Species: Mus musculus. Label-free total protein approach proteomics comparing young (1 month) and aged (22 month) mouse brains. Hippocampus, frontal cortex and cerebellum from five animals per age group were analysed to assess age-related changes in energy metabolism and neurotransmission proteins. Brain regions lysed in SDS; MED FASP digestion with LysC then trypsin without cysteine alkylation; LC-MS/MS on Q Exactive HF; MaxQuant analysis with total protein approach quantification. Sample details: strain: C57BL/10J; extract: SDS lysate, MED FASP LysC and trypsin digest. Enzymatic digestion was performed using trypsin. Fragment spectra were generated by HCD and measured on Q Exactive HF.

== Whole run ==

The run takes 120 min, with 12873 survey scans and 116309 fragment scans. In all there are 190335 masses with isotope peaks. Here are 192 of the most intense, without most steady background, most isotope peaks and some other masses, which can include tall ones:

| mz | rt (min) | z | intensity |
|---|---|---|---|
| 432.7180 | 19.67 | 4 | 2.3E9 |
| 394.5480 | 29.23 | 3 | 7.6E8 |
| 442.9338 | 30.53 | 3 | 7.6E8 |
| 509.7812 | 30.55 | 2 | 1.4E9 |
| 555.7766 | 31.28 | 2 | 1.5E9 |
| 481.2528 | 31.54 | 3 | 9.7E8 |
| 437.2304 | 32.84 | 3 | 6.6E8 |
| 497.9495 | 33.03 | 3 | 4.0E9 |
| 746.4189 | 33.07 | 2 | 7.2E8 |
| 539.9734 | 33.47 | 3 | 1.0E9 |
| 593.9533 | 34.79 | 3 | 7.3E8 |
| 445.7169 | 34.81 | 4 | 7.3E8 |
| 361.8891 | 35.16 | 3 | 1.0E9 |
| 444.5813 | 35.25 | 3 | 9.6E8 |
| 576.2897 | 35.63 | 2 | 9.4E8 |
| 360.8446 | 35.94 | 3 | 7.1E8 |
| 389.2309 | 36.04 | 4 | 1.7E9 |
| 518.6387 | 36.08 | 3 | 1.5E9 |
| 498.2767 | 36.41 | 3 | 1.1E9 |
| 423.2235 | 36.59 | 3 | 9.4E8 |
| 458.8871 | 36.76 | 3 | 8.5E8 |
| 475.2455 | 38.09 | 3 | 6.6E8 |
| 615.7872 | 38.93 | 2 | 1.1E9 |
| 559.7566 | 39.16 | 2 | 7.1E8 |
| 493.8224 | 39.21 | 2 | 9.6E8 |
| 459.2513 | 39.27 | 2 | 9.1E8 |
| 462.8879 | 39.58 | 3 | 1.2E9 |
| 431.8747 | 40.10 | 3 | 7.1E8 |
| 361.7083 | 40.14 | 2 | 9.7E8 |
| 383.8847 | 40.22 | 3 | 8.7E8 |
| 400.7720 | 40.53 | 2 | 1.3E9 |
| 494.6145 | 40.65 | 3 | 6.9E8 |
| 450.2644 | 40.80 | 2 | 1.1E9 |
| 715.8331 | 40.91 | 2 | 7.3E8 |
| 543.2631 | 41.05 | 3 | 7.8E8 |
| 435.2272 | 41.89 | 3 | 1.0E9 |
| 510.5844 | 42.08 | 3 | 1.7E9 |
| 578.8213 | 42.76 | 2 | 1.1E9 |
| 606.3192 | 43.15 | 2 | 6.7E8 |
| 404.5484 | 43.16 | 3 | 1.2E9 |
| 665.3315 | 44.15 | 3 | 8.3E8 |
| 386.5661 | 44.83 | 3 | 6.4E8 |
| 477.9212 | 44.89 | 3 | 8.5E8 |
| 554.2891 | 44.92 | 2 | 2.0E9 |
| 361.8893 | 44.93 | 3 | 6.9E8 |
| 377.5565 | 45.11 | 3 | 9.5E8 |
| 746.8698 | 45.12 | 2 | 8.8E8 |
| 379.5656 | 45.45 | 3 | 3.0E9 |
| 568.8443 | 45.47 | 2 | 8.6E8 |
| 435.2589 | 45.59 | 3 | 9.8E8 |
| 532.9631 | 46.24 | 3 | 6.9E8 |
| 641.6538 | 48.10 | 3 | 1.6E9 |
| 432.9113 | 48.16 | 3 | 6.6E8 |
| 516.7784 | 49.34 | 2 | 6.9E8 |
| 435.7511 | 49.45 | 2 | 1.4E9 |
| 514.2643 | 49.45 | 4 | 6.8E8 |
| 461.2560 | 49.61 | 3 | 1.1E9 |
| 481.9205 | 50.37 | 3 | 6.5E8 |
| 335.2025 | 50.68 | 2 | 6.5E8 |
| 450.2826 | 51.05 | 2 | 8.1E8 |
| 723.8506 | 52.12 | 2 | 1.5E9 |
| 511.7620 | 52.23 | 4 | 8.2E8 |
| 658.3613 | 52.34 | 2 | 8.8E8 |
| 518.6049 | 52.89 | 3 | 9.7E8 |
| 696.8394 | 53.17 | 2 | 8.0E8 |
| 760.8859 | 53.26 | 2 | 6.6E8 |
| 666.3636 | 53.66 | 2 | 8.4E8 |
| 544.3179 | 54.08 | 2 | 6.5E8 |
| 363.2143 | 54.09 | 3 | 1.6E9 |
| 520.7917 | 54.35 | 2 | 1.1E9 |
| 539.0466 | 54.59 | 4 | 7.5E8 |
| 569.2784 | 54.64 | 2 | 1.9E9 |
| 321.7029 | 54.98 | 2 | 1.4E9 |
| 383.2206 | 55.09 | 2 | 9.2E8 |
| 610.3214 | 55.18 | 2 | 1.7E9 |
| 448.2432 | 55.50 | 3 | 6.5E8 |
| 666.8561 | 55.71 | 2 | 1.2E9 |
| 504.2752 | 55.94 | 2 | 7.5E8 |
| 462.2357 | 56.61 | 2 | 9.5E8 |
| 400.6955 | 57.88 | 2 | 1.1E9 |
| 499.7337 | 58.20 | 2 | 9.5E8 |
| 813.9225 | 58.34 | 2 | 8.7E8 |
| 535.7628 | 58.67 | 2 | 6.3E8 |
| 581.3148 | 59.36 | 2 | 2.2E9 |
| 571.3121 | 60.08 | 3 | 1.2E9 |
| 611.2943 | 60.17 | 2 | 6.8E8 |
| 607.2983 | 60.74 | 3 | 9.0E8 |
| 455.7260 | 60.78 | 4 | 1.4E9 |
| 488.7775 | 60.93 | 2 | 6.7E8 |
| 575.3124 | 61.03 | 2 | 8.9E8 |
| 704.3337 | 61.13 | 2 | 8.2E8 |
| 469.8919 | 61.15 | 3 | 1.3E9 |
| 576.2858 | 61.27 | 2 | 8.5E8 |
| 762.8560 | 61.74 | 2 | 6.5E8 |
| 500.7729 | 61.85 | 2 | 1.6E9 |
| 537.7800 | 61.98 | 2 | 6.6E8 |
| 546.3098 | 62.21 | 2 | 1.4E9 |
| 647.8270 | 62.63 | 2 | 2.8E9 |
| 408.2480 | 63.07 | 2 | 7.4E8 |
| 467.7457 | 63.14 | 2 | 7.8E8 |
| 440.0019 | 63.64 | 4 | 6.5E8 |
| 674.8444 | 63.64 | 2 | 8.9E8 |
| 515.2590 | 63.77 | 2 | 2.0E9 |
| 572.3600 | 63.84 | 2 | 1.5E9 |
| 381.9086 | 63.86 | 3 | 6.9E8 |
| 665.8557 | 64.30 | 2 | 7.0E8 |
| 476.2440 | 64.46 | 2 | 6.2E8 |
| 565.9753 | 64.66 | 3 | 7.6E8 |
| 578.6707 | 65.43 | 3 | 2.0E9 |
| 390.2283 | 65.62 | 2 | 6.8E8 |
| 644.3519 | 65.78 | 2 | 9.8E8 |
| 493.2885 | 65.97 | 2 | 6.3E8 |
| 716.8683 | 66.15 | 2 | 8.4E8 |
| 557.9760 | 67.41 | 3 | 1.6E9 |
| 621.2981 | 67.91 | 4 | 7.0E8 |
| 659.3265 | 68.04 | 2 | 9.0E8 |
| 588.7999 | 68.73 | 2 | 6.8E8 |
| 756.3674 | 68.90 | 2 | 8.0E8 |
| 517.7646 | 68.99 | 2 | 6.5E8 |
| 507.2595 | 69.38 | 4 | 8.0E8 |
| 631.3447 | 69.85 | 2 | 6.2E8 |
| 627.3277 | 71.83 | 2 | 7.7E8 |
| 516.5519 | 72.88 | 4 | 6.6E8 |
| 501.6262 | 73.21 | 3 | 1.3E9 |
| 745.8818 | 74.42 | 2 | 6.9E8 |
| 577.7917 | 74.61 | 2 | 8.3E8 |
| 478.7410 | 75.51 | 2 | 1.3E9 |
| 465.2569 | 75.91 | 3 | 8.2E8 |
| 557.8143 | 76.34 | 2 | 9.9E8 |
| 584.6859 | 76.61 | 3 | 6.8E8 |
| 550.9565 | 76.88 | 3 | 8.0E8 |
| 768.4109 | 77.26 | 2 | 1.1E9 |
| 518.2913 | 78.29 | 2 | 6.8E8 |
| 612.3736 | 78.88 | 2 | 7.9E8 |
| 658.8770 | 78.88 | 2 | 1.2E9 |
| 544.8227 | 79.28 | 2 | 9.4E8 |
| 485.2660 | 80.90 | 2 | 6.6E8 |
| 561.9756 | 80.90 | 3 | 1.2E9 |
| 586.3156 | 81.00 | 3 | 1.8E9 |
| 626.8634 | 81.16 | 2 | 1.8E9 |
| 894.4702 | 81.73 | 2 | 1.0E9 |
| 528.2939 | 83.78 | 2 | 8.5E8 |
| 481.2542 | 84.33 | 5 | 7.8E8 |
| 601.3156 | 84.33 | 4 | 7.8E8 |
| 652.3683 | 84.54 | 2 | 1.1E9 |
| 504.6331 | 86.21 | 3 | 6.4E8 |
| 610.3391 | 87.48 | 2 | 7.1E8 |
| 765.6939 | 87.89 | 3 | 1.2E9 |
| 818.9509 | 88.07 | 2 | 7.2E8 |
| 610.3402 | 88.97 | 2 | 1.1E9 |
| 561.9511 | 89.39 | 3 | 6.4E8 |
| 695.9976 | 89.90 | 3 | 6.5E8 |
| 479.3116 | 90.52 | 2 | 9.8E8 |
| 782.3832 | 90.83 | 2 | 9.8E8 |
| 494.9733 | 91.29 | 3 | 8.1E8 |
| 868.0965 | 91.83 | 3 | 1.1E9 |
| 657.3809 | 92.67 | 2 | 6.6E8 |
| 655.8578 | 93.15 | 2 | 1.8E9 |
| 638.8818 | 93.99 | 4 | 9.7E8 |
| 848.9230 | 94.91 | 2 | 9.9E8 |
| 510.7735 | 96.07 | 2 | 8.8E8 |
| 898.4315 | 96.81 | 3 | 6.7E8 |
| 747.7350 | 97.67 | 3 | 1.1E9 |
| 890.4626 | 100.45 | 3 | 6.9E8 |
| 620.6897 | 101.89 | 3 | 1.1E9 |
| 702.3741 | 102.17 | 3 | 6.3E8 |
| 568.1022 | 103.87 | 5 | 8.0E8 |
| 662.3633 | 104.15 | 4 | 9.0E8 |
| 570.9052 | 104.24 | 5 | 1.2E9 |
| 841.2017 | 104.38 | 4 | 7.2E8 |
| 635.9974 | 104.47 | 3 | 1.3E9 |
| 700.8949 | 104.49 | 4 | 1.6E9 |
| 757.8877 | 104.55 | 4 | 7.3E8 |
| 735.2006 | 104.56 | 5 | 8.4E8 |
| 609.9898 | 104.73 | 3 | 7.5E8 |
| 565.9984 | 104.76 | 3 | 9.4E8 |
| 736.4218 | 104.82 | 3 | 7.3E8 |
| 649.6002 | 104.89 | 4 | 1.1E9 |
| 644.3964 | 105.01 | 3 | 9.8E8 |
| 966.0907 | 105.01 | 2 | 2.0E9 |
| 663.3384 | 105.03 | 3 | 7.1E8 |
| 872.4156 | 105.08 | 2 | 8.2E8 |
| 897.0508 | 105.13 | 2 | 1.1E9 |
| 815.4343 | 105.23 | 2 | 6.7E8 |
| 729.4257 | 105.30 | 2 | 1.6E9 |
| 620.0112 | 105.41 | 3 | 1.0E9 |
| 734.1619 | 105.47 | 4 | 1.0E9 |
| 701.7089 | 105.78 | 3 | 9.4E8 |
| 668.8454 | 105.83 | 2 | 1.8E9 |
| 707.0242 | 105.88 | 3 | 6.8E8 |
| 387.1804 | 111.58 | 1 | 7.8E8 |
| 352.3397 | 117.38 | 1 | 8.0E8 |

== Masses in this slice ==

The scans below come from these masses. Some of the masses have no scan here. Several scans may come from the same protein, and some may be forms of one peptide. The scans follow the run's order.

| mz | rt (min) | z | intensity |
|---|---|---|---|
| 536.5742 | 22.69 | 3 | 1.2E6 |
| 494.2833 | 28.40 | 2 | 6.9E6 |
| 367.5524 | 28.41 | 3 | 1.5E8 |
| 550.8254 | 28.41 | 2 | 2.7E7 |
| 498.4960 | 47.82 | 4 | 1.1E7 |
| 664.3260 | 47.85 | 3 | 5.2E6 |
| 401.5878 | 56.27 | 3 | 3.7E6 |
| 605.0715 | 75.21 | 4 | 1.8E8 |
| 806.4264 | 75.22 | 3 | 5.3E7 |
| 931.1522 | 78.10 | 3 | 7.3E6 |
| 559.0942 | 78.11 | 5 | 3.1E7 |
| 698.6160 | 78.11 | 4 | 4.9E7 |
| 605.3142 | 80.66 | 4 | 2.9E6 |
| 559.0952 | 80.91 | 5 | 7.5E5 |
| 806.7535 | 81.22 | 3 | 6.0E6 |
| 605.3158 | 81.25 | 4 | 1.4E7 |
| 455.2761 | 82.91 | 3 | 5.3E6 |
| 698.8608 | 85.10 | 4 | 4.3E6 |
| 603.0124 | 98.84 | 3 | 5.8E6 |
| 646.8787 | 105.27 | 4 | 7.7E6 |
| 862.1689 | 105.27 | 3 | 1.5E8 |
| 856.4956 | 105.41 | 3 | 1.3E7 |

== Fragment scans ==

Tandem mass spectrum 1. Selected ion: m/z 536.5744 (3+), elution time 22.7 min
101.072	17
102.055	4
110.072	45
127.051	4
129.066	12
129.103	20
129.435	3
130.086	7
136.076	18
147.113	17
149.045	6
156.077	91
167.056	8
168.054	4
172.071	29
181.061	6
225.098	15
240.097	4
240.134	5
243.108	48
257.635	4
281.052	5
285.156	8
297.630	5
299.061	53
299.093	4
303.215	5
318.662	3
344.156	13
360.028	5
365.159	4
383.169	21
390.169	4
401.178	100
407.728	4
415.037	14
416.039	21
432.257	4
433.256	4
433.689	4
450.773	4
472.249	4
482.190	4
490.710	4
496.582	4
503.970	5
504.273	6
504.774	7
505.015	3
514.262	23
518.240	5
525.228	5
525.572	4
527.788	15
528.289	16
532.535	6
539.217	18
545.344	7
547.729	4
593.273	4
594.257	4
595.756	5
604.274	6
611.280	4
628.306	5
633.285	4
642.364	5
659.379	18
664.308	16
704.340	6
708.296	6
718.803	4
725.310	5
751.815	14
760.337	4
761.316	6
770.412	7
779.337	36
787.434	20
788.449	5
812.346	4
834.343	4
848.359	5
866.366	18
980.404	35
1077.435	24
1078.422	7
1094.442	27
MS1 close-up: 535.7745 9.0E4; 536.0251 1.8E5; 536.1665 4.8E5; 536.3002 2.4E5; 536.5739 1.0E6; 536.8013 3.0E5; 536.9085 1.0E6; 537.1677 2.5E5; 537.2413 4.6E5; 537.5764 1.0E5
Identified fragments: 101.072 -> a2+ | 102.055 -> imm(E) | 110.072 -> imm(H) | 129.066 -> b2+ | 136.076 -> imm(Y) | 156.077 -> y1+ | 225.098 -> y2-H2O+ | 243.108 -> y2+ | 257.635 -> y5++ | 285.156 -> int(NLG) | 344.156 -> y3+ | 383.169 -> y4-H2O+ | 390.169 -> b7++ | 401.178 -> y4+ | 433.689 -> b8++ | 482.190 -> b9-NH3++ | 490.710 -> b9++ | 514.262 -> y5+ | 518.240 -> b5-NH3+ | 539.217 -> b10-NH3++ | 547.729 -> b10++ | 595.756 -> b11-NH3++ | 604.274 -> b11++ | 611.280 -> y6-NH3+ | 628.306 -> y6+ | 664.308 -> b6+ | 725.310 -> y7-NH3+ | 761.316 -> b7-H2O+ | 779.337 -> b7+ | 812.346 -> y8-NH3+ | 848.359 -> b8-H2O+ | 866.366 -> b8+ | 980.404 -> b9+ | 1077.435 -> b10-NH3+ | 1094.442 -> b10+
Assignment: AGSRYEDSNNLGTSH
Confidence: 99%
Other possibilities: none

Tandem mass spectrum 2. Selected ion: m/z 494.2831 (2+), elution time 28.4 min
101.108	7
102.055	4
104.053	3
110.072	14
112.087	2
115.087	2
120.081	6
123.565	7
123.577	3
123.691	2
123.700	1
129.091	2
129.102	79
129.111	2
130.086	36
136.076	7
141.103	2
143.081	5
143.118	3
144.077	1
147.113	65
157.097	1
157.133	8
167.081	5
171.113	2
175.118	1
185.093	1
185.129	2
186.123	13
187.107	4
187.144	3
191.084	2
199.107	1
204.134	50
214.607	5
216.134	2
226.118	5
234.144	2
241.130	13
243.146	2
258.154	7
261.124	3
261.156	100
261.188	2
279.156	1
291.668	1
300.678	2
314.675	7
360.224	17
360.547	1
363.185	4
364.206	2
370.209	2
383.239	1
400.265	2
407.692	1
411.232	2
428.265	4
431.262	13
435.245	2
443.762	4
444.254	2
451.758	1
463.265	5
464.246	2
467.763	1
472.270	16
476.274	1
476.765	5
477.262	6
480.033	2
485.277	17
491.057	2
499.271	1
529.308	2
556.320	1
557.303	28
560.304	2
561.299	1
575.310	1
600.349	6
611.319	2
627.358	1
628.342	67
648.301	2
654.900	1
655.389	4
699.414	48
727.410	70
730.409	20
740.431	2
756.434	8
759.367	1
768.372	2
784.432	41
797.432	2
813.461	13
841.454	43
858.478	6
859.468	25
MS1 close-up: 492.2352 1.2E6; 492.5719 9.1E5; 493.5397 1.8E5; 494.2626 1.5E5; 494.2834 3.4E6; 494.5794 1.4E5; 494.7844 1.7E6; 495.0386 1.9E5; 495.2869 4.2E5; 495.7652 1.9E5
Identified fragments: 101.108 -> imm(K) | 102.055 -> imm(E) | 112.087 -> imm(R-NH3) | 129.102 -> y1-H2O+ | 130.086 -> y1-NH3+ | 143.118 -> int(GI-CO) | 147.113 -> y1+ | 157.097 -> int(VG) | 171.113 -> int(GI) | 186.123 -> y2-H2O+ | 187.107 -> y2-NH3+ | 204.134 -> y2+ | 216.134 -> y5++ | 241.130 -> b2-NH3+ | 243.146 -> y3-H2O+ | 258.154 -> b2+ | 261.156 -> y3+ | 279.156 -> b5++ | 314.675 -> b6++ | 360.224 -> y4+ | 364.206 -> b7++ | 400.265 -> a4+ | 411.232 -> b4-NH3+ | 428.265 -> b4+ | 431.262 -> y5+ | 435.245 -> y9-NH3++ | 443.762 -> y9++ | 485.277 -> precursor-H2O++ | 529.308 -> a5+ | 557.303 -> b5+ | 560.304 -> y6+ | 600.349 -> a6+ | 611.319 -> b6-NH3+ | 628.342 -> b6+ | 699.414 -> a7+ | 727.410 -> b7+ | 730.409 -> y8+ | 756.434 -> a8+ | 784.432 -> b8+ | 813.461 -> a9+ | 841.454 -> b9+
Assignment: TRGIEAVGGK
Confidence: 99%
Other possibilities: none

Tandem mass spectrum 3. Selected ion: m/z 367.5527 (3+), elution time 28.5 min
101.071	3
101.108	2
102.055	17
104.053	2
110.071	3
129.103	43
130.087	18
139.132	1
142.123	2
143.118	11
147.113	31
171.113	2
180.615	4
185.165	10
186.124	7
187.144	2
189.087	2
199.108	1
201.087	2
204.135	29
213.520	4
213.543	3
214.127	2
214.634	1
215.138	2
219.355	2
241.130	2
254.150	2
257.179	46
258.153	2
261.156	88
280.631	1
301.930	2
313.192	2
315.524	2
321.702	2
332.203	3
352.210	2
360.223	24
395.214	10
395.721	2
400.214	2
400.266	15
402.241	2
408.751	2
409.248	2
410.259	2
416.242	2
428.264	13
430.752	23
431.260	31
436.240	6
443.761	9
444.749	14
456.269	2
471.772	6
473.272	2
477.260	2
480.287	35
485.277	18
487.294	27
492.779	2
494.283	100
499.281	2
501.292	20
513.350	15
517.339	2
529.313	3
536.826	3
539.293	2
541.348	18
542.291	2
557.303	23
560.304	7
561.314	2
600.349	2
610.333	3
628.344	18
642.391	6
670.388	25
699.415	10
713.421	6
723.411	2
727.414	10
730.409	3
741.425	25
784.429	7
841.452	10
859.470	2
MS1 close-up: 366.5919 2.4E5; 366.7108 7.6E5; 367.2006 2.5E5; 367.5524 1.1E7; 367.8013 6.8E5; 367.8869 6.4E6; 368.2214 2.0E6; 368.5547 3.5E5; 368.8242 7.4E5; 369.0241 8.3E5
Compared with scan 2, the neutral mass is about 113.08 Da heavier. The two peak together, so the shorter may have broken off the longer in the ion source. Shared peaks include that scan's y1+, y2+, y3+, y4+, y5+, y6+, y8+ and y9++. Moved by the same mass: that scan's b4+ to 541.348 (b5+ here), b5+ to 670.388 (b6+ here), b6+ to 741.425 (b7+ here).
Identified fragments: 101.108 -> imm(K) | 102.055 -> imm(E) | 129.103 -> y1-H2O+ | 130.087 -> y1-NH3+ | 143.118 -> int(GI-CO) | 147.113 -> y1+ | 171.113 -> int(GI) | 180.615 -> y4++ | 186.124 -> b3++ | 187.144 -> a2+ | 201.087 -> int(EA) | 204.135 -> y2+ | 214.634 -> b4++ | 215.138 -> b2+ | 261.156 -> y3+ | 360.223 -> y4+ | 400.266 -> a4+ | 428.264 -> b4+ | 431.260 -> y5+ | 443.761 -> y9++ | 485.277 -> y10-H2O++ | 494.283 -> y10++ | 513.350 -> a5+ | 541.348 -> b5+ | 542.291 -> y6-H2O+ | 560.304 -> y6+ | 642.391 -> a6+ | 670.388 -> b6+ | 723.411 -> b7-H2O+ | 730.409 -> y8+ | 741.425 -> b7+
Assignment: ITRGIEAVGGK
Confidence: 99%
Other possibilities: none

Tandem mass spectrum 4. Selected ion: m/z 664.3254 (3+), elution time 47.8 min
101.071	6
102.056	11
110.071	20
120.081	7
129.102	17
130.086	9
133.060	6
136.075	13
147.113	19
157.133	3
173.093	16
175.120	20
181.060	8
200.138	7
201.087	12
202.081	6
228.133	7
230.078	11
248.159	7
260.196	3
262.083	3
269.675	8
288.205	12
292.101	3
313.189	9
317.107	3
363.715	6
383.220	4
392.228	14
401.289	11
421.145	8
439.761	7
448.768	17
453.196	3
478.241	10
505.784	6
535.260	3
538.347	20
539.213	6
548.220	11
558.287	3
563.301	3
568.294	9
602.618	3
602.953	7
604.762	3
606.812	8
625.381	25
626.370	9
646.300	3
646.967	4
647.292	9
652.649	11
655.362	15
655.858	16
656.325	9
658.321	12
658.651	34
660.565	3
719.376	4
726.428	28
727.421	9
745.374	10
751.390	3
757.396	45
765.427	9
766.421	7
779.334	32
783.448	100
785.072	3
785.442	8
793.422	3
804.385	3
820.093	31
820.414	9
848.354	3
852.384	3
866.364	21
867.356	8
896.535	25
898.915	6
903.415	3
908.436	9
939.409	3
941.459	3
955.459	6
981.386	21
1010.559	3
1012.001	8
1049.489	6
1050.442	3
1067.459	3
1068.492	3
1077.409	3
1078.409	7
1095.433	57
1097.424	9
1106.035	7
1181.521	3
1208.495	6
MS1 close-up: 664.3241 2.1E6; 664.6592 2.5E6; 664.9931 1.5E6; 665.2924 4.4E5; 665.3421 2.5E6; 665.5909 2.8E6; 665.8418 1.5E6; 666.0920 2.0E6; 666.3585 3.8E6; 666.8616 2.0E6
Identified fragments: 101.071 -> a2+ | 102.056 -> imm(E) | 110.071 -> imm(H) | 136.075 -> imm(Y) | 175.120 -> y1+ | 200.138 -> int(NL-CO) | 202.081 -> int(N(deam)N-CO) | 228.133 -> int(NL) | 230.078 -> int(N(deam)N) | 269.675 -> y4++ | 288.205 -> y2+ | 313.189 -> y5++ | 317.107 -> int(SN(deam)N) | 363.715 -> y6++ | 383.220 -> y7-H2O++ | 392.228 -> y7++ | 401.289 -> y3+ | 439.761 -> y8-H2O++ | 448.768 -> y8++ | 505.784 -> y9++ | 535.260 -> b5+ | 538.347 -> y4+ | 539.213 -> b10-H2O++ | 548.220 -> b10++ | 563.301 -> y10++ | 604.762 -> b11++ | 606.812 -> y11++ | 625.381 -> y5+ | 646.300 -> b6-H2O+ | 658.321 -> precursor-H2O+++ | 658.651 -> precursor-NH3+++ | 726.428 -> y6+ | 765.427 -> y7-H2O+ | 766.421 -> y7-NH3+ | 779.334 -> b7+ | 783.448 -> y7+ | 848.354 -> b8-H2O+ | 852.384 -> b16++ | 866.364 -> b8+ | 896.535 -> y8+ | 981.386 -> b9+ | 1010.559 -> y9+ | 1077.409 -> b10-H2O+ | 1078.409 -> b10-NH3+ | 1095.433 -> b10+ | 1208.495 -> b11+
Assignment: AGSRYEDSN(deam)NLGTSHLLR
Confidence: 90%
Other possibilities: AGSRYEDSNN(deam)LGTSHLLR [10%]
Same sequence; the site is what is uncertain.

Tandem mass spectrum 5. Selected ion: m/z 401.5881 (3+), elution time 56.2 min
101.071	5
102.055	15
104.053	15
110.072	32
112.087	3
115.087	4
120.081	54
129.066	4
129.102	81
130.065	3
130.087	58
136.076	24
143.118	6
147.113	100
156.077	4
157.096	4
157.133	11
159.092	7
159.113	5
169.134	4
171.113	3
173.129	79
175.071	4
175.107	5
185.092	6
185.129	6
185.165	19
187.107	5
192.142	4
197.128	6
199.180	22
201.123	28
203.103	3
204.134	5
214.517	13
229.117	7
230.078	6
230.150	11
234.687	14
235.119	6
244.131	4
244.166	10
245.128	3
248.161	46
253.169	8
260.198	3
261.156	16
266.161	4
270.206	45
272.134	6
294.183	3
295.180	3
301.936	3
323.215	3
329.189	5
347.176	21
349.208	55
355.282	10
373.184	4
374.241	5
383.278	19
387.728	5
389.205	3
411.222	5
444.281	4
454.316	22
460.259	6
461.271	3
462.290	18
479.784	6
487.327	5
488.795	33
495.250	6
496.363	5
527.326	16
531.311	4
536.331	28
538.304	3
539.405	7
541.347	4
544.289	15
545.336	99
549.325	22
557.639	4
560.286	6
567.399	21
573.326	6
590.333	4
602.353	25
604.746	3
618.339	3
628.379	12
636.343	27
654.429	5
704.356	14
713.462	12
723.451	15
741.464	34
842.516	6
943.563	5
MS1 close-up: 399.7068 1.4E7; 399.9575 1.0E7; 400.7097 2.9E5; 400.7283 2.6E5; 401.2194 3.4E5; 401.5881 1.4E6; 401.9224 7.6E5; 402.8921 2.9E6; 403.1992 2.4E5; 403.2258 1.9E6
Identified fragments: 112.087 -> imm(R-NH3) | 129.102 -> y1-H2O+ | 130.087 -> y1-NH3+ | 147.113 -> y1+ | 157.133 -> int(LA-CO) | 173.129 -> int(SL-CO) | 175.071 -> int(SS) | 175.107 -> y3++ | 185.092 -> int(TT-H2O) | 185.129 -> int(LA) | 192.142 -> b3++ | 199.180 -> a2+ | 201.123 -> int(SL) | 203.103 -> int(TT) | 230.150 -> y2-H2O+ | 248.161 -> y2+ | 266.161 -> y5-H2O++ | 349.208 -> y3+ | 355.282 -> a3+ | 383.278 -> b3+ | 389.205 -> int(SSLT) | 444.281 -> y4-H2O+ | 454.316 -> int(LRLA) | 462.290 -> y4+ | 479.784 -> y9-H2O++ | 488.795 -> y9++ | 496.363 -> b4+ | 531.311 -> y5-H2O+ | 536.331 -> y10-H2O++ | 539.405 -> a5+ | 545.336 -> y10++ | 549.325 -> y5+ | 567.399 -> b5+ | 654.429 -> b6+ | 723.451 -> b7-H2O+ | 741.464 -> b7+
Assignment: LLRLASSLTTK
Confidence: 99%
Other possibilities: none

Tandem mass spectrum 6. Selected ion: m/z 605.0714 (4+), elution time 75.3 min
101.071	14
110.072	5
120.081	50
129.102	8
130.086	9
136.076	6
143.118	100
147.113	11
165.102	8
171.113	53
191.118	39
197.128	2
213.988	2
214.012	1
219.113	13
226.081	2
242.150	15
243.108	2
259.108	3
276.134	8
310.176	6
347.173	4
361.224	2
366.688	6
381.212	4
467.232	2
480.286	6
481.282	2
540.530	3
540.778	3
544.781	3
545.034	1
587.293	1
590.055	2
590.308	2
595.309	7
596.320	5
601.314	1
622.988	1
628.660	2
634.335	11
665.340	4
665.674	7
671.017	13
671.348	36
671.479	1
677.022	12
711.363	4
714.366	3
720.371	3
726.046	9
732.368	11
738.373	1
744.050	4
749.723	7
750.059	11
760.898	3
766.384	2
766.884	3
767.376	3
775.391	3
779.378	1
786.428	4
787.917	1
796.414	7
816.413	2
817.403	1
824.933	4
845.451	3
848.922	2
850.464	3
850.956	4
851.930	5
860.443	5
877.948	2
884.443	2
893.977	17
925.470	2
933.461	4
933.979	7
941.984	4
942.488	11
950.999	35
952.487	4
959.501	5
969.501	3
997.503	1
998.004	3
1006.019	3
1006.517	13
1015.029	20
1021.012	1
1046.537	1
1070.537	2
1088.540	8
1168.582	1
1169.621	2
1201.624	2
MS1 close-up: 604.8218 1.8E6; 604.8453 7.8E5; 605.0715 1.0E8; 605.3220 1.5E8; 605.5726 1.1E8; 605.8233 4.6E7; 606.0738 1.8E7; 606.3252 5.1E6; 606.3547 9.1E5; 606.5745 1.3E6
Identified fragments: 101.071 -> imm(Q) | 110.072 -> imm(H) | 120.081 -> imm(F) | 129.102 -> y1-H2O+ | 130.086 -> y1-NH3+ | 136.076 -> imm(Y) | 143.118 -> a2+ | 147.113 -> y1+ | 171.113 -> b2+ | 191.118 -> int(AF-CO) | 219.113 -> int(AF) | 242.150 -> b3+ | 243.108 -> int(QN) | 276.134 -> int(FQ) | 310.176 -> y2+ | 347.173 -> int(AFQ) | 366.688 -> y6++ | 381.212 -> y3+ | 480.286 -> y4+ | 544.781 -> y18++++ | 545.034 -> y18++++ 13C | 595.309 -> y5+ | 596.320 -> y15+++ | 601.314 -> y10++ | 634.335 -> y16+++ | 677.022 -> y17+++ | 726.046 -> y18+++ | 732.368 -> y6+ | 749.723 -> y19+++ | 750.059 -> y19+++ 13C | 786.428 -> y13++ | 845.451 -> y7+ | 850.464 -> y14++ | 893.977 -> y15++ | 941.984 -> y16-H2O++ | 942.488 -> y16-NH3++ | 950.999 -> y16++ | 959.501 -> y8+ | 969.501 -> b17++ | 1006.019 -> y17-H2O++ | 1006.517 -> y17-NH3++ | 1015.029 -> y17++ | 1070.537 -> y9-H2O+ | 1088.540 -> y9+ | 1201.624 -> y10+
Assignment: AVAFQNSQTRIIENLHDVAYK
Confidence: 99%
Other possibilities: none

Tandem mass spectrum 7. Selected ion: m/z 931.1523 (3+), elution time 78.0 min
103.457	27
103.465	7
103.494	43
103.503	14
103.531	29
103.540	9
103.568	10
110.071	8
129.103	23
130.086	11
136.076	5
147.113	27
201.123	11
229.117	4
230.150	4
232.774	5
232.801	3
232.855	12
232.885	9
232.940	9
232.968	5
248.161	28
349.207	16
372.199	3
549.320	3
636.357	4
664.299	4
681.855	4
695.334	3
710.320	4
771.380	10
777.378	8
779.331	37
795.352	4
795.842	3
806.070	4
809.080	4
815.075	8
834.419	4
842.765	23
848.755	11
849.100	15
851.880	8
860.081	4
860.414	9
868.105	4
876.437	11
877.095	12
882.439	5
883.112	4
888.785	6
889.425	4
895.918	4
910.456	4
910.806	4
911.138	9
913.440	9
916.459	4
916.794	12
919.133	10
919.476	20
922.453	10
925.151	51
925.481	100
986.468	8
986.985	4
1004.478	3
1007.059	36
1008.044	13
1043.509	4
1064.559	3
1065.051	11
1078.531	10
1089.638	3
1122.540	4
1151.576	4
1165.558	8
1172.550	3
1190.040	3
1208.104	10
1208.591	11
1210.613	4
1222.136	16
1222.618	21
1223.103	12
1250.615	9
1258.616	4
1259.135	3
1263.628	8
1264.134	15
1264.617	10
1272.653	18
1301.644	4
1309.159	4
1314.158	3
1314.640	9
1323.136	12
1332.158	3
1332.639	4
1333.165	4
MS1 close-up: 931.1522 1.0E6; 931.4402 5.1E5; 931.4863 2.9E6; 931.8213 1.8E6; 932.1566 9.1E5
Relative to scan 5, the neutral mass is about 1588.69 Da heavier. The peaks in common include that scan's y1+, y2+, y3+ and y5+. Shifted by that mass, divided by the ion's charge: that scan's b3++ to 986.468 (b18++ here).
Identified fragments: 110.071 -> imm(H) | 129.103 -> y1-H2O+ | 130.086 -> y1-NH3+ | 136.076 -> imm(Y) | 147.113 -> y1+ | 201.123 -> int(SL) | 230.150 -> y2-H2O+ | 248.161 -> y2+ | 349.207 -> y3+ | 372.199 -> b4+ | 549.320 -> y5+ | 636.357 -> y6+ | 664.299 -> b6+ | 779.331 -> b7+ | 795.352 -> b15++ | 851.880 -> b16++ | 925.151 -> precursor-H2O+++ | 925.481 -> precursor-NH3+++ | 986.468 -> b18++ | 1007.059 -> y19++ | 1064.559 -> y20++ | 1078.531 -> b20++ | 1165.558 -> b22++ | 1210.613 -> y22++ | 1222.136 -> b23++ | 1263.628 -> b24-H2O++ | 1264.134 -> b24-NH3++ | 1272.653 -> b24++ | 1314.158 -> b25-H2O++ | 1314.640 -> b25-NH3++
Assignment: AGSRYEDSNNLGTSHLLRLASSLTTK
Confidence: 90%
Other possibilities: none

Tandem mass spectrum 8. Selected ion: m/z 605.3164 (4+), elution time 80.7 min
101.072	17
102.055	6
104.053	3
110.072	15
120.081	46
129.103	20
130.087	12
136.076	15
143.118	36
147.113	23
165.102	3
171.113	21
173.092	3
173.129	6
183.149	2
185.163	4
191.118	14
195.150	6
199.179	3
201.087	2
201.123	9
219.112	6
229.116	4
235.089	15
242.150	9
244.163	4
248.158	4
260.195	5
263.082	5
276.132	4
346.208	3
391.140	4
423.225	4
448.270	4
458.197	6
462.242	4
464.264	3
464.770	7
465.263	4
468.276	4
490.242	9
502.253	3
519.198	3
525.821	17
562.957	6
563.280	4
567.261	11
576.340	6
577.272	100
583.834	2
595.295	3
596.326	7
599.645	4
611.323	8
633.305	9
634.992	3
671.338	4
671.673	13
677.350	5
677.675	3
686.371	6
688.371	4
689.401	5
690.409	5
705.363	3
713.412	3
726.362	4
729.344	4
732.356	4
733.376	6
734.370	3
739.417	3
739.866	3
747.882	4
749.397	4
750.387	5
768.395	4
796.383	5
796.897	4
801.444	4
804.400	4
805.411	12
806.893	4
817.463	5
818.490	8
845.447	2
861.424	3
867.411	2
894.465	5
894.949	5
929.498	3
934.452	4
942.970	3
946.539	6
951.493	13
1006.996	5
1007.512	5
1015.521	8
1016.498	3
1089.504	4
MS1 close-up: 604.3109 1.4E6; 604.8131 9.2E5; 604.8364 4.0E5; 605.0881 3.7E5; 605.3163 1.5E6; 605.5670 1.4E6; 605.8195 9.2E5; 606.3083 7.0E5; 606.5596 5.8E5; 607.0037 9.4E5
Against scan 6, this peptide measures about 0.98 Da heavier. Recurring here: scan 6's b2+, b3+, y1+, y6+ and y7+. Shifted by that mass, divided by the ion's charge: that scan's y9+ to 1089.504, y15++ to 894.465, y16++ to 951.493, y17++ to 1015.521, y17+++ to 677.350.
Identified fragments: 101.072 -> imm(Q) | 102.055 -> imm(E) | 110.072 -> imm(H) | 120.081 -> imm(F) | 129.103 -> y1-H2O+ | 130.087 -> y1-NH3+ | 136.076 -> imm(Y) | 143.118 -> a2+ | 147.113 -> y1+ | 171.113 -> b2+ | 242.150 -> b3+ | 423.225 -> y7++ | 458.197 -> int(QNSQ) | 677.350 -> y17+++ | 726.362 -> y18+++ | 732.356 -> y6+ | 845.447 -> y7+ | 894.465 -> y15++ | 942.970 -> y16-NH3++ | 951.493 -> y16++ | 1006.996 -> y17-NH3++ | 1015.521 -> y17++ | 1089.504 -> y9+
Assignment: AVAFQNSQTRIIEN(deam)LHDVAYK
Confidence: 75%
Other possibilities: anything else [25%]

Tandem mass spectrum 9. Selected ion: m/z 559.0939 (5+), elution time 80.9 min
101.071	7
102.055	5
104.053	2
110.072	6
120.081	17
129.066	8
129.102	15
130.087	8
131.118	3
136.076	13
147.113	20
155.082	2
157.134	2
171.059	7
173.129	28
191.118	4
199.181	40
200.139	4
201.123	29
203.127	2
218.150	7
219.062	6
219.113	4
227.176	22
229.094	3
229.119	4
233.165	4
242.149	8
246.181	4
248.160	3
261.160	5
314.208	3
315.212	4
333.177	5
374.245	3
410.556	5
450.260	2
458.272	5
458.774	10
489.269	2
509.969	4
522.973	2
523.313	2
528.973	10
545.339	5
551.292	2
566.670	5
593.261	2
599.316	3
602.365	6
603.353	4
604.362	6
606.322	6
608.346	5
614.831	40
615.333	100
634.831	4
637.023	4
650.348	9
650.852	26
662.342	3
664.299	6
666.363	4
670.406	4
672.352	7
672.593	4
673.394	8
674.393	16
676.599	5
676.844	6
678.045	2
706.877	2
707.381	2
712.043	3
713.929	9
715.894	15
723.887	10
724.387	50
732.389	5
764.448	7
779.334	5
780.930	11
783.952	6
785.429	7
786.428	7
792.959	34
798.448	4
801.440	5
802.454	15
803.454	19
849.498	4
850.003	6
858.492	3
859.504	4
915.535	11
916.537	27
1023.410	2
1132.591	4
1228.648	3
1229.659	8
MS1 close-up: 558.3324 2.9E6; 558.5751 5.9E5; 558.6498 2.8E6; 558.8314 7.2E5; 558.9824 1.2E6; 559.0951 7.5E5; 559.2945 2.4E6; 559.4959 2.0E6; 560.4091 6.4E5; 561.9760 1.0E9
The same neutral mass as scan 7, at another charge, but 3 min later. Recurring here: scan 7's b6+, b7+, y1+ and y2+.
Identified fragments: 101.071 -> a2+ | 102.055 -> imm(E) | 110.072 -> imm(H) | 129.066 -> b2+ | 129.102 -> y1-H2O+ | 130.087 -> y1-NH3+ | 136.076 -> imm(Y) | 147.113 -> y1+ | 248.160 -> y2+ | 509.969 -> y14+++ | 528.973 -> y15+++ | 545.339 -> y10++ | 566.670 -> y16+++ | 664.299 -> b6+ | 670.406 -> y12++ | 713.929 -> y13++ | 764.448 -> y14++ | 779.334 -> b7+ | 783.952 -> y15-H2O++ | 792.959 -> y15++ | 803.454 -> y8-NH3+ | 849.498 -> y16++ | 850.003 -> y16++ 13C
Assignment: AGSRYEDSNNLGTSHLLRLASSLTTK
Confidence: 90%
Other possibilities: none

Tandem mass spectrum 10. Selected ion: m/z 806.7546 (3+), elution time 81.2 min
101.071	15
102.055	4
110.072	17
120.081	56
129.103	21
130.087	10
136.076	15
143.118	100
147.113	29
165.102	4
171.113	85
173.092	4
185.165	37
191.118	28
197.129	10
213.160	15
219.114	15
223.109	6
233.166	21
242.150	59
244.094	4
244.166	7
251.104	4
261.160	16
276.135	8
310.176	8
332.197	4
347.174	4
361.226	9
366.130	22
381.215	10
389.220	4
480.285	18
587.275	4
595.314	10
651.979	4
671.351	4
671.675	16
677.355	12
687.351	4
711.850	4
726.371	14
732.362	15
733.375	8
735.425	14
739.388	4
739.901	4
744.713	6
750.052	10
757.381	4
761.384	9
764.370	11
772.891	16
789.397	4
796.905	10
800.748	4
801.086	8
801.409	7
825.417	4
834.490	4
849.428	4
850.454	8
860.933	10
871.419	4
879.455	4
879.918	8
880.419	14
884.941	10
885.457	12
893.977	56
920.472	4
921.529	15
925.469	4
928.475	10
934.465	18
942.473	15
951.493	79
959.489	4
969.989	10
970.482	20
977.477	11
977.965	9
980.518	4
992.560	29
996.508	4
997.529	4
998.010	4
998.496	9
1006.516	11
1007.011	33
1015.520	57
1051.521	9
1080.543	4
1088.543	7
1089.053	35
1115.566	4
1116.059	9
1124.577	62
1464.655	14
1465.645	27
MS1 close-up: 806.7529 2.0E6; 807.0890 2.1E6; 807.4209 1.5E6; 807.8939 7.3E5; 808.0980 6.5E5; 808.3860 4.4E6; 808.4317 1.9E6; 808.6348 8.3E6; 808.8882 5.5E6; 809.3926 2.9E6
Compared with scan 6, the neutral mass is about 0.99 Da heavier. Recurring here: scan 6's y3+, y4+, y5+, y6+, y8+, y9+, y14++ and y15++. Shifted by that mass, divided by the ion's charge: that scan's b17++ to 969.989, y16++ to 951.493, y17++ to 1015.520, y18+++ to 726.371, y19+++ to 750.052.
Identified fragments: 101.071 -> imm(Q) | 102.055 -> imm(E) | 110.072 -> imm(H) | 120.081 -> imm(F) | 129.103 -> y1-H2O+ | 130.087 -> y1-NH3+ | 136.076 -> imm(Y) | 143.118 -> a2+ | 147.113 -> y1+ | 171.113 -> b2+ | 191.118 -> int(AF-CO) | 219.114 -> int(AF) | 242.150 -> b3+ | 244.094 -> int(QN(deam)) | 276.135 -> int(FQ) | 310.176 -> y2+ | 347.174 -> int(AFQ) | 361.226 -> a4+ | 381.215 -> y3+ | 389.220 -> b4+ | 480.285 -> y4+ | 595.314 -> y5+ | 726.371 -> y18+++ | 732.362 -> y6+ | 750.052 -> y19+++ | 800.748 -> precursor-H2O+++ | 801.086 -> precursor-NH3+++ | 850.454 -> y14++ | 885.457 -> y15-NH3++ | 893.977 -> y15++ | 942.473 -> y8-NH3+ | 951.493 -> y16++ | 959.489 -> y8+ | 969.989 -> b17++ | 1006.516 -> y17-H2O++ | 1007.011 -> y17-NH3++ | 1015.520 -> y17++ | 1080.543 -> y18-NH3++ | 1088.543 -> y9+ | 1089.053 -> y18++ | 1115.566 -> y19-H2O++ | 1116.059 -> y19-NH3++ | 1124.577 -> y19++
Assignment: AVAFQN(deam)SQTRIIENLHDVAYK
Confidence: 99%
Other possibilities: none

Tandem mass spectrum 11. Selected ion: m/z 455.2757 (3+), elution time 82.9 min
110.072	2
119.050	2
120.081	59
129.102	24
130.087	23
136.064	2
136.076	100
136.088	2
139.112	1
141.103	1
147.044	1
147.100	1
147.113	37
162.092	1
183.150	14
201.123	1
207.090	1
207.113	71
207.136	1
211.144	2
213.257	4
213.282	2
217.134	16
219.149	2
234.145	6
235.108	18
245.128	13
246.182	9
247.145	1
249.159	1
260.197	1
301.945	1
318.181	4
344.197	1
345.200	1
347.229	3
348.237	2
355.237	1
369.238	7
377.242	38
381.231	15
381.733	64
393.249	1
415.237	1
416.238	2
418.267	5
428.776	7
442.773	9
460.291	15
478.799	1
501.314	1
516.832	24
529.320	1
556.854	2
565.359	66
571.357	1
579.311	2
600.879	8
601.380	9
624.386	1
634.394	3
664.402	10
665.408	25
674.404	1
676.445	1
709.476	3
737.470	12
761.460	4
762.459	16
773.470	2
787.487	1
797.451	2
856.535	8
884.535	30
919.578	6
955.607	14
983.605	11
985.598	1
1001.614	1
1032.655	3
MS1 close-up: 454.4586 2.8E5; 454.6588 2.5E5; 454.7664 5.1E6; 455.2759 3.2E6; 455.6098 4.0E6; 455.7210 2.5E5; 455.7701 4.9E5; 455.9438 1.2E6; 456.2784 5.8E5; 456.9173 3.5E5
Identified fragments: 120.081 -> imm(F) | 129.102 -> y1-H2O+ | 130.087 -> y1-NH3+ | 136.076 -> imm(Y) | 147.113 -> y1+ | 183.150 -> int(PL-CO) | 201.123 -> int(LS) | 207.113 -> a2+ | 211.144 -> int(PL) | 219.149 -> int(FV-CO) | 235.108 -> b2+ | 246.182 -> y2+ | 247.145 -> int(FV) | 318.181 -> int(GLF) | 377.242 -> y10+++ | 393.249 -> y3+ | 460.291 -> y8++ | 516.832 -> y9++ | 565.359 -> y10++ | 600.879 -> y11++ | 601.380 -> y11++ 13C | 624.386 -> int(PLSRIG) | 676.445 -> y6+ | 919.578 -> y8+ | 1032.655 -> y9+
Assignment: YAPLSRIGLFVK
Confidence: 99%
Other possibilities: none

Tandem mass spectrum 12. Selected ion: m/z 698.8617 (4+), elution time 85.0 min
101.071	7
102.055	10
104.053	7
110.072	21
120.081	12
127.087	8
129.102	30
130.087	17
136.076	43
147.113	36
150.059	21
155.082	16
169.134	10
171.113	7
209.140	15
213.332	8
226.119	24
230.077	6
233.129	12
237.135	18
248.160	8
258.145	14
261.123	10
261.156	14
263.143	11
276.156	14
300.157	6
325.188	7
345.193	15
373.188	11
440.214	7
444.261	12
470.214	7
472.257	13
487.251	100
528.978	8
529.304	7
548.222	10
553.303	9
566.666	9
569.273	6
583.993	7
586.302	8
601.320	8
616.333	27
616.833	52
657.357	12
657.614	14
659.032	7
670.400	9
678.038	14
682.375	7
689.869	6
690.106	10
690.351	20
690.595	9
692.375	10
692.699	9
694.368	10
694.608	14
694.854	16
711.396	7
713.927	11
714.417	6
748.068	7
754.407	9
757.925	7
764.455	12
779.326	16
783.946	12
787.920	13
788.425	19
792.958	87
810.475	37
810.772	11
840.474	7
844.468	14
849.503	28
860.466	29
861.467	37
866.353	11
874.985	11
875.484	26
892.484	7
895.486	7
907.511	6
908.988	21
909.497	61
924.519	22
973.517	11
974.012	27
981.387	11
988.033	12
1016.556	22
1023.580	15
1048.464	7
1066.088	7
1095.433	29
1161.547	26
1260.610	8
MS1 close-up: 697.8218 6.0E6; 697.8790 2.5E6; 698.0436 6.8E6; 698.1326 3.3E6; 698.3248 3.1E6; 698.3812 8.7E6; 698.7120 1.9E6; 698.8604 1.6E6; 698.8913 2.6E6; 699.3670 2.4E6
Compared with scan 7, this peptide measures about 0.98 Da heavier. The peaks in common include that scan's b7+, y1+ and y2+.
Identified fragments: 101.071 -> a2+ | 102.055 -> imm(E) | 110.072 -> imm(H) | 129.102 -> y1-H2O+ | 130.087 -> y1-NH3+ | 136.076 -> imm(Y) | 147.113 -> y1+ | 248.160 -> y2+ | 345.193 -> y7-H2O++ | 528.978 -> y15+++ | 548.222 -> b10++ | 566.666 -> y16+++ | 670.400 -> y12++ | 694.368 -> precursor-H2O++++ | 694.608 -> precursor-NH3++++ | 694.854 -> precursor-NH3++++ 13C | 713.927 -> y13++ | 764.455 -> y14++ | 779.326 -> b7+ | 783.946 -> y15-H2O++ | 792.958 -> y15++ | 849.503 -> y16++ | 866.353 -> b8+ | 981.387 -> b9+ | 1095.433 -> b10+
Assignment: AGSRYEDSN(deam)NLGTSHLLRLASSLTTK
Confidence: 70%
Other possibilities: AGSRYEDSNN(deam)LGTSHLLRLASSLTTK [15%]
Same sequence; the site is what is uncertain.

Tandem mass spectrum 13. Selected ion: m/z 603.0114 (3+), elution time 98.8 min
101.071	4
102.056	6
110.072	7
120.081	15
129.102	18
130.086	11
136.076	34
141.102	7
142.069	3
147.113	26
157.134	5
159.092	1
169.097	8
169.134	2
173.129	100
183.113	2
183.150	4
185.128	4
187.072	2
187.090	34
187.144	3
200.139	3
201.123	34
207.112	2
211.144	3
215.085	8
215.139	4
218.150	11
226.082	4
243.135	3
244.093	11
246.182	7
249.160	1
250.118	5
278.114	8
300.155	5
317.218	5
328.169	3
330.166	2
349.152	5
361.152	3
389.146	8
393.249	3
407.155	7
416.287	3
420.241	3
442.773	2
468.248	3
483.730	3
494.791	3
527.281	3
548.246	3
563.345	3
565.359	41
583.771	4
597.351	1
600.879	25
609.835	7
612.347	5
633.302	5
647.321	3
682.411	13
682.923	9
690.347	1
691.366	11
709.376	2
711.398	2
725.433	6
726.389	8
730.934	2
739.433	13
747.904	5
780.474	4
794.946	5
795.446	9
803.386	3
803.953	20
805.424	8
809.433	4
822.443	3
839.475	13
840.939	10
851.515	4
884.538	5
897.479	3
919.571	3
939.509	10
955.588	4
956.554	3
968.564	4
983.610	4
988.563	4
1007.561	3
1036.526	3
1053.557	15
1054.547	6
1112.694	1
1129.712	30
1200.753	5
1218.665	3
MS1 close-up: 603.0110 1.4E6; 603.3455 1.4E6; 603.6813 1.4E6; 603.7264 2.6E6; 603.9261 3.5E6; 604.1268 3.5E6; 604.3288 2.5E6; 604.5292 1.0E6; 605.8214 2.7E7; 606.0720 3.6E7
Against scan 11, the neutral mass is about 443.21 Da heavier. The peaks in common include scan 11's y1+, y2+, y3+, y8+, y10++ and y11++.
Identified fragments: 102.056 -> imm(E) | 120.081 -> imm(F) | 129.102 -> y1-H2O+ | 130.086 -> y1-NH3+ | 136.076 -> imm(Y) | 141.102 -> int(AP-CO) | 147.113 -> y1+ | 169.097 -> int(AP) | 173.129 -> a2+ | 183.113 -> b2-H2O+ | 183.150 -> int(PL-CO) | 201.123 -> b2+ | 211.144 -> int(PL) | 215.139 -> int(LE-CO) | 226.082 -> int(EN-H2O) | 243.135 -> int(LE) | 244.093 -> int(EN) | 246.182 -> y2+ | 250.118 -> int(NY-CO) | 278.114 -> int(NY) | 330.166 -> b3+ | 349.152 -> int(NYA) | 389.146 -> int(ENY-H2O) | 393.249 -> y3+ | 407.155 -> int(ENY) | 565.359 -> y10++ | 600.879 -> y11++ | 682.411 -> y12++ | 739.433 -> y13++ | 794.946 -> y14-H2O++ | 795.446 -> y14-NH3++ | 803.953 -> y14++ | 822.443 -> b15-NH3++ | 919.571 -> y8+ | 1112.694 -> y10-NH3+ | 1129.712 -> y10+ | 1200.753 -> y11+
Assignment: SLENYAPLSRIGLFVK
Confidence: 99%
Other possibilities: none

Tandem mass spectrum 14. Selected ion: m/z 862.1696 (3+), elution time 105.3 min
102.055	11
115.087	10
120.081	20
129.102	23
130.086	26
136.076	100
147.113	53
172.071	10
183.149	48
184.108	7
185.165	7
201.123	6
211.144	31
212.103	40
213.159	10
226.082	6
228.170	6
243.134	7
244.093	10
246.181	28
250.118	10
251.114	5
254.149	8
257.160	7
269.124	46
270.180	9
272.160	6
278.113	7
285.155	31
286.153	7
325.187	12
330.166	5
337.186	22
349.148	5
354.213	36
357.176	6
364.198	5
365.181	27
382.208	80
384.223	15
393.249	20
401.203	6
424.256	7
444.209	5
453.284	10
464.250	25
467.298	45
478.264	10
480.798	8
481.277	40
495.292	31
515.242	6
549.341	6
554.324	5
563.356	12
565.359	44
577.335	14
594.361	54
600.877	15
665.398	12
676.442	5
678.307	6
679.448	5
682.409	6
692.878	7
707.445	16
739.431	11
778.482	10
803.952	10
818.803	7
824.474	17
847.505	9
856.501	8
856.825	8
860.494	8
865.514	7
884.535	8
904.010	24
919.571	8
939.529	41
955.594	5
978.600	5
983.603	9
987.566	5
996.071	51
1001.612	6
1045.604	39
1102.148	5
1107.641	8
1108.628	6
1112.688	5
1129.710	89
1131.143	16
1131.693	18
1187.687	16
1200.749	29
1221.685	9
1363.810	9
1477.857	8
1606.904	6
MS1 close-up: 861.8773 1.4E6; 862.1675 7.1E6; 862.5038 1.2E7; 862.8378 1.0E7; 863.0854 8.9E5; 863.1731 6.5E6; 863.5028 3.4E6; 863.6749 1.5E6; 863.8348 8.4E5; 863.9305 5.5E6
Compared with scan 13, this peptide measures about 777.47 Da heavier. Recurring here: scan 13's y8+, y10+, y10++, y11+, y11++, y12++, y13++ and y14++. Moved by the same mass: that scan's b2+ to 978.600 (b10+ here), b3+ to 1107.641 (b11+ here).
Identified fragments: 102.055 -> imm(E) | 120.081 -> imm(F) | 129.102 -> y1-H2O+ | 130.086 -> y1-NH3+ | 136.076 -> imm(Y) | 147.113 -> y1+ | 172.071 -> int(NG) | 183.149 -> a2+ | 184.108 -> int(PN-CO) | 185.165 -> int(LV-CO) | 201.123 -> int(SL) | 211.144 -> b2+ | 212.103 -> int(PN) | 213.159 -> int(LV) | 226.082 -> int(EN-H2O) | 228.170 -> y2-H2O+ | 243.134 -> int(LE) | 244.093 -> int(EN) | 246.181 -> y2+ | 250.118 -> int(NY-CO) | 254.149 -> int(IAS-H2O) | 269.124 -> int(PNG) | 270.180 -> int(GLV) | 272.160 -> int(IAS) | 278.113 -> int(NY) | 285.155 -> int(NGL) | 325.187 -> b3+ | 330.166 -> int(SLE) | 349.148 -> int(NYA) | 354.213 -> a4+ | 357.176 -> int(LEN) | 364.198 -> b4-H2O+ | 365.181 -> b4-NH3+ | 382.208 -> b4+ | 384.223 -> int(NGLV) | 393.249 -> y3+ | 401.203 -> int(ASLE) | 444.209 -> int(SLEN) | 467.298 -> a5+ | 478.264 -> b5-NH3+ | 481.277 -> int(PNGLV) | 495.292 -> b5+ | 563.356 -> y5+ | 565.359 -> y10++ | 577.335 -> b6-NH3+ | 594.361 -> b6+ | 600.877 -> y11++ | 676.442 -> y6+ | 679.448 -> a7+ | 682.409 -> y12++ | 707.445 -> b7+ | 739.431 -> y13++ | 778.482 -> b8+ | 803.952 -> y14++ | 824.474 -> y23+++ | 847.505 -> b9-H2O+ | 860.494 -> y15++ | 865.514 -> b9+ | 904.010 -> y16++ | 919.571 -> y8+ | 939.529 -> y17++ | 978.600 -> b10+ | 987.566 -> y18-NH3++ | 996.071 -> y18++ | 1045.604 -> y19++ | 1102.148 -> y20++ | 1107.641 -> b11+ | 1112.688 -> y10-NH3+ | 1129.710 -> y10+ | 1187.687 -> y22++ | 1200.749 -> y11+ | 1221.685 -> b12+ | 1363.810 -> y12+ | 1477.857 -> y13+ | 1606.904 -> y14+
Assignment: LPNGLVIASLENYAPLSRIGLFVK
Confidence: 99%
Other possibilities: none

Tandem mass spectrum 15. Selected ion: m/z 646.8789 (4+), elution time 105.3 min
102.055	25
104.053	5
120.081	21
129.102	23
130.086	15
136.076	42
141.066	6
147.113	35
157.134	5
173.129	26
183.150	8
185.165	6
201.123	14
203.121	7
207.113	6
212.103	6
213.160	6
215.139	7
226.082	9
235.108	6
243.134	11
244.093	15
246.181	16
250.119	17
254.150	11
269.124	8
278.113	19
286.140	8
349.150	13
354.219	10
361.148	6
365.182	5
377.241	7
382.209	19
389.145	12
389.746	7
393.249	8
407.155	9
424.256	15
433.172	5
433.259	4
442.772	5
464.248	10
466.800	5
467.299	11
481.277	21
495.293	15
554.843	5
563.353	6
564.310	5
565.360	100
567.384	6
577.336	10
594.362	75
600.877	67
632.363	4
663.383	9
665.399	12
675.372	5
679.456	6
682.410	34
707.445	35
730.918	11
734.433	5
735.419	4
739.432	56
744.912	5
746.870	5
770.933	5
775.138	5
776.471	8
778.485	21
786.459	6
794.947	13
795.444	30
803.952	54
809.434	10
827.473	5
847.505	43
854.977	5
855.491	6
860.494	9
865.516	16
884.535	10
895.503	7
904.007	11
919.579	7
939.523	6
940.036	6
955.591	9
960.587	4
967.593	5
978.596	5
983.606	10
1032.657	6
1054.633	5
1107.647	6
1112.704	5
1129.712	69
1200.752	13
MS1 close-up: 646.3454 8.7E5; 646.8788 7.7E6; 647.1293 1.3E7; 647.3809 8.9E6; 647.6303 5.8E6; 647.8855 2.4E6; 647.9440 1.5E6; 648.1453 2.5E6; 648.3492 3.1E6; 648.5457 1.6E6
Same neutral mass as scan 14, at another charge and at about the same time. Shared peaks include scan 14's y11+, y11++, y12++, y13++, y14++, y15++, y16++ and y17++.
Identified fragments: 102.055 -> imm(E) | 120.081 -> imm(F) | 129.102 -> y1-H2O+ | 130.086 -> y1-NH3+ | 136.076 -> imm(Y) | 147.113 -> y1+ | 173.129 -> int(SL-CO) | 183.150 -> a2+ | 185.165 -> int(LV-CO) | 201.123 -> int(SL) | 207.113 -> int(YA-CO) | 212.103 -> int(PN) | 213.160 -> int(LV) | 215.139 -> int(LE-CO) | 226.082 -> int(EN-H2O) | 235.108 -> int(YA) | 243.134 -> int(LE) | 244.093 -> int(EN) | 246.181 -> y2+ | 250.119 -> int(NY-CO) | 269.124 -> int(PNG) | 278.113 -> int(NY) | 349.150 -> int(NYA) | 365.182 -> b4-NH3+ | 377.241 -> y10+++ | 382.209 -> b4+ | 389.145 -> int(ENY-H2O) | 393.249 -> y3+ | 407.155 -> int(ENY) | 467.299 -> a5+ | 481.277 -> int(PNGLV) | 495.293 -> b5+ | 563.353 -> y5+ | 565.360 -> y10++ | 577.336 -> b6-NH3+ | 594.362 -> b6+ | 600.877 -> y11++ | 679.456 -> a7+ | 682.410 -> y12++ | 707.445 -> b7+ | 730.918 -> y13-NH3++ | 739.432 -> y13++ | 778.485 -> b8+ | 794.947 -> y14-H2O++ | 795.444 -> y14-NH3++ | 803.952 -> y14++ | 847.505 -> b9-H2O+ | 860.494 -> y15++ | 865.516 -> b9+ | 895.503 -> y16-NH3++ | 904.007 -> y16++ | 919.579 -> y8+ | 939.523 -> y17++ | 960.587 -> b10-H2O+ | 978.596 -> b10+ | 1032.657 -> y9+ | 1107.647 -> b11+ | 1129.712 -> y10+ | 1200.752 -> y11+
Assignment: LPNGLVIASLENYAPLSRIGLFVK
Confidence: 95%
Other possibilities: none

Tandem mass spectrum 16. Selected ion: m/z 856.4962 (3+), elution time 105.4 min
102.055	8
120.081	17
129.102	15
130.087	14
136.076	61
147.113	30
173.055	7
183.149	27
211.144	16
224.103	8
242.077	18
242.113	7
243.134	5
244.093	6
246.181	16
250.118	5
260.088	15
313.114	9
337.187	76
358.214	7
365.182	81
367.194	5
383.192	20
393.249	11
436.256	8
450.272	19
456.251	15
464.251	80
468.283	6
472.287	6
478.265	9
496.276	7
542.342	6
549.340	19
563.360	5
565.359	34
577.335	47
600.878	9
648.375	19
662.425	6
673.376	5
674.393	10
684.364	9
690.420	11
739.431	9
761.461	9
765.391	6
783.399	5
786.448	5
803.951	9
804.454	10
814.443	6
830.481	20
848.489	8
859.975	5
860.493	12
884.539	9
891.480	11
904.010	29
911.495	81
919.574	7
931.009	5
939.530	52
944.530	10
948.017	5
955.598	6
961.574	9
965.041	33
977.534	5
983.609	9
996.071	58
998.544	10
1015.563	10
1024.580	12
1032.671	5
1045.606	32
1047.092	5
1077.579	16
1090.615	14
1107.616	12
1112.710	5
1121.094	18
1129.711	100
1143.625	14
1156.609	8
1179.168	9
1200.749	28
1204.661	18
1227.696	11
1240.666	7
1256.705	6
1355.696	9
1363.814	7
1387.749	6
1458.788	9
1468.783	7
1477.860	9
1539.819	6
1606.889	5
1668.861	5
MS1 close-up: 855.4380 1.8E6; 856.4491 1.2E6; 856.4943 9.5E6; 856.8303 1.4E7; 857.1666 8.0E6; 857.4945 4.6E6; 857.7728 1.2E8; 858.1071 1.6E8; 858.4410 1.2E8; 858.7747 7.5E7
Relative to scan 15, the neutral mass is about 17.02 Da lighter. The peaks in common include scan 15's y10++, y11+, y11++, y13++, y14++, y15++, y16++ and y17++. Moved by the same mass: scan 15's b4+ to 365.182, b5+ to 478.265, b6+ to 577.335, b7+ to 690.420, b8+ to 761.461.
Identified fragments: 102.055 -> imm(E) | 120.081 -> imm(F) | 129.102 -> y1-H2O+ | 130.087 -> y1-NH3+ | 136.076 -> imm(Y) | 147.113 -> y1+ | 183.149 -> a2+ | 211.144 -> b2+ | 243.134 -> int(LE) | 244.093 -> int(EN) | 246.181 -> y2+ | 337.187 -> a4+ | 365.182 -> b4+ | 393.249 -> y3+ | 450.272 -> a5+ | 464.251 -> int(PN(-nh3)GLV) | 478.265 -> b5+ | 549.340 -> a6+ | 563.360 -> y5+ | 565.359 -> y10++ | 577.335 -> b6+ | 600.878 -> y11++ | 662.425 -> a7+ | 690.420 -> b7+ | 739.431 -> y13++ | 761.461 -> b8+ | 786.448 -> y22+++ | 803.951 -> y14++ | 804.454 -> y14++ 13C | 830.481 -> b9-H2O+ | 848.489 -> b9+ | 860.493 -> y15++ | 904.010 -> y16++ | 919.574 -> y8+ | 931.009 -> y17-NH3++ | 939.530 -> y17++ | 961.574 -> b10+ | 996.071 -> y18++ | 1045.606 -> y19++ | 1090.615 -> b11+ | 1129.711 -> y10+ | 1179.168 -> y22++ | 1200.749 -> y11+ | 1204.661 -> b12+ | 1227.696 -> y23++ | 1363.814 -> y12+ | 1477.860 -> y13+ | 1606.889 -> y14+
Assignment: LPN(-nh3)GLVIASLENYAPLSRIGLFVK
Confidence: 70%
Other possibilities: anything else [30%]

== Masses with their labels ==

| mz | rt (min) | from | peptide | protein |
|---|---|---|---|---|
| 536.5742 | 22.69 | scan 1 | AGSRYEDSNNLGTSH | Uqcrc2 |
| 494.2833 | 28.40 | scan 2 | TRGIEAVGGK | Uqcrc2 |
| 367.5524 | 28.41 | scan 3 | ITRGIEAVGGK | Uqcrc2 |
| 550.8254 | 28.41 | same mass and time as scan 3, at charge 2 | ITRGIEAVGGK | Uqcrc2 |
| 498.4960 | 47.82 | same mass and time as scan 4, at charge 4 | AGSRYEDSN(deam)NLGTSHLLR (site uncertain) | Uqcrc2 |
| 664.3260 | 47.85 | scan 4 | AGSRYEDSN(deam)NLGTSHLLR (site uncertain) | Uqcrc2 |
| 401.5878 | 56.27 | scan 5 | LLRLASSLTTK | Uqcrc2 |
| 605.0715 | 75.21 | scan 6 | AVAFQNSQTRIIENLHDVAYK | Uqcrc2 |
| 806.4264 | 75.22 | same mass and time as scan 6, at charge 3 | AVAFQNSQTRIIENLHDVAYK | Uqcrc2 |
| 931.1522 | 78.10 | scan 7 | AGSRYEDSNNLGTSHLLRLASSLTTK | Uqcrc2 |
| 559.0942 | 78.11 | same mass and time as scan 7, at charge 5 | AGSRYEDSNNLGTSHLLRLASSLTTK | Uqcrc2 |
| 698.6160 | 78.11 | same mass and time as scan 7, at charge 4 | AGSRYEDSNNLGTSHLLRLASSLTTK | Uqcrc2 |
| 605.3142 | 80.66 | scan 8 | AVAFQNSQTRIIEN(deam)LHDVAYK (uncertain) | Uqcrc2, if the peptide is right |
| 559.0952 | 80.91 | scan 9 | AGSRYEDSNNLGTSHLLRLASSLTTK | Uqcrc2 |
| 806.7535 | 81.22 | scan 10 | AVAFQN(deam)SQTRIIENLHDVAYK | Uqcrc2 |
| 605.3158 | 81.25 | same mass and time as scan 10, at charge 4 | AVAFQN(deam)SQTRIIENLHDVAYK | Uqcrc2 |
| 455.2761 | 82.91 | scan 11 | YAPLSRIGLFVK | Uqcrc2 |
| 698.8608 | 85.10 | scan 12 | AGSRYEDSN(deam)NLGTSHLLRLASSLTTK (site uncertain) | Uqcrc2 |
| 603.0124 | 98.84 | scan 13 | SLENYAPLSRIGLFVK | Uqcrc2 |
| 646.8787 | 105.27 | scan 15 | LPNGLVIASLENYAPLSRIGLFVK | Uqcrc2 |
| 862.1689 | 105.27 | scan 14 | LPNGLVIASLENYAPLSRIGLFVK | Uqcrc2 |
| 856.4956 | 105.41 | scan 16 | LPN(-nh3)GLVIASLENYAPLSRIGLFVK (uncertain) | Uqcrc2, if the peptide is right |

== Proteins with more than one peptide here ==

- Scans 1, 2, 3, 4, 5, 6, 7, 9, 10, 11, 12, 13, 14 and 15: 10 peptides of Cytochrome b-c1 complex subunit 2, mitochondrial (Uqcrc2, Q9DB77). These scans cover residues 43-92, 99-109 and 163-183 of its 453 residues. Scans 8 and 16 may belong here too.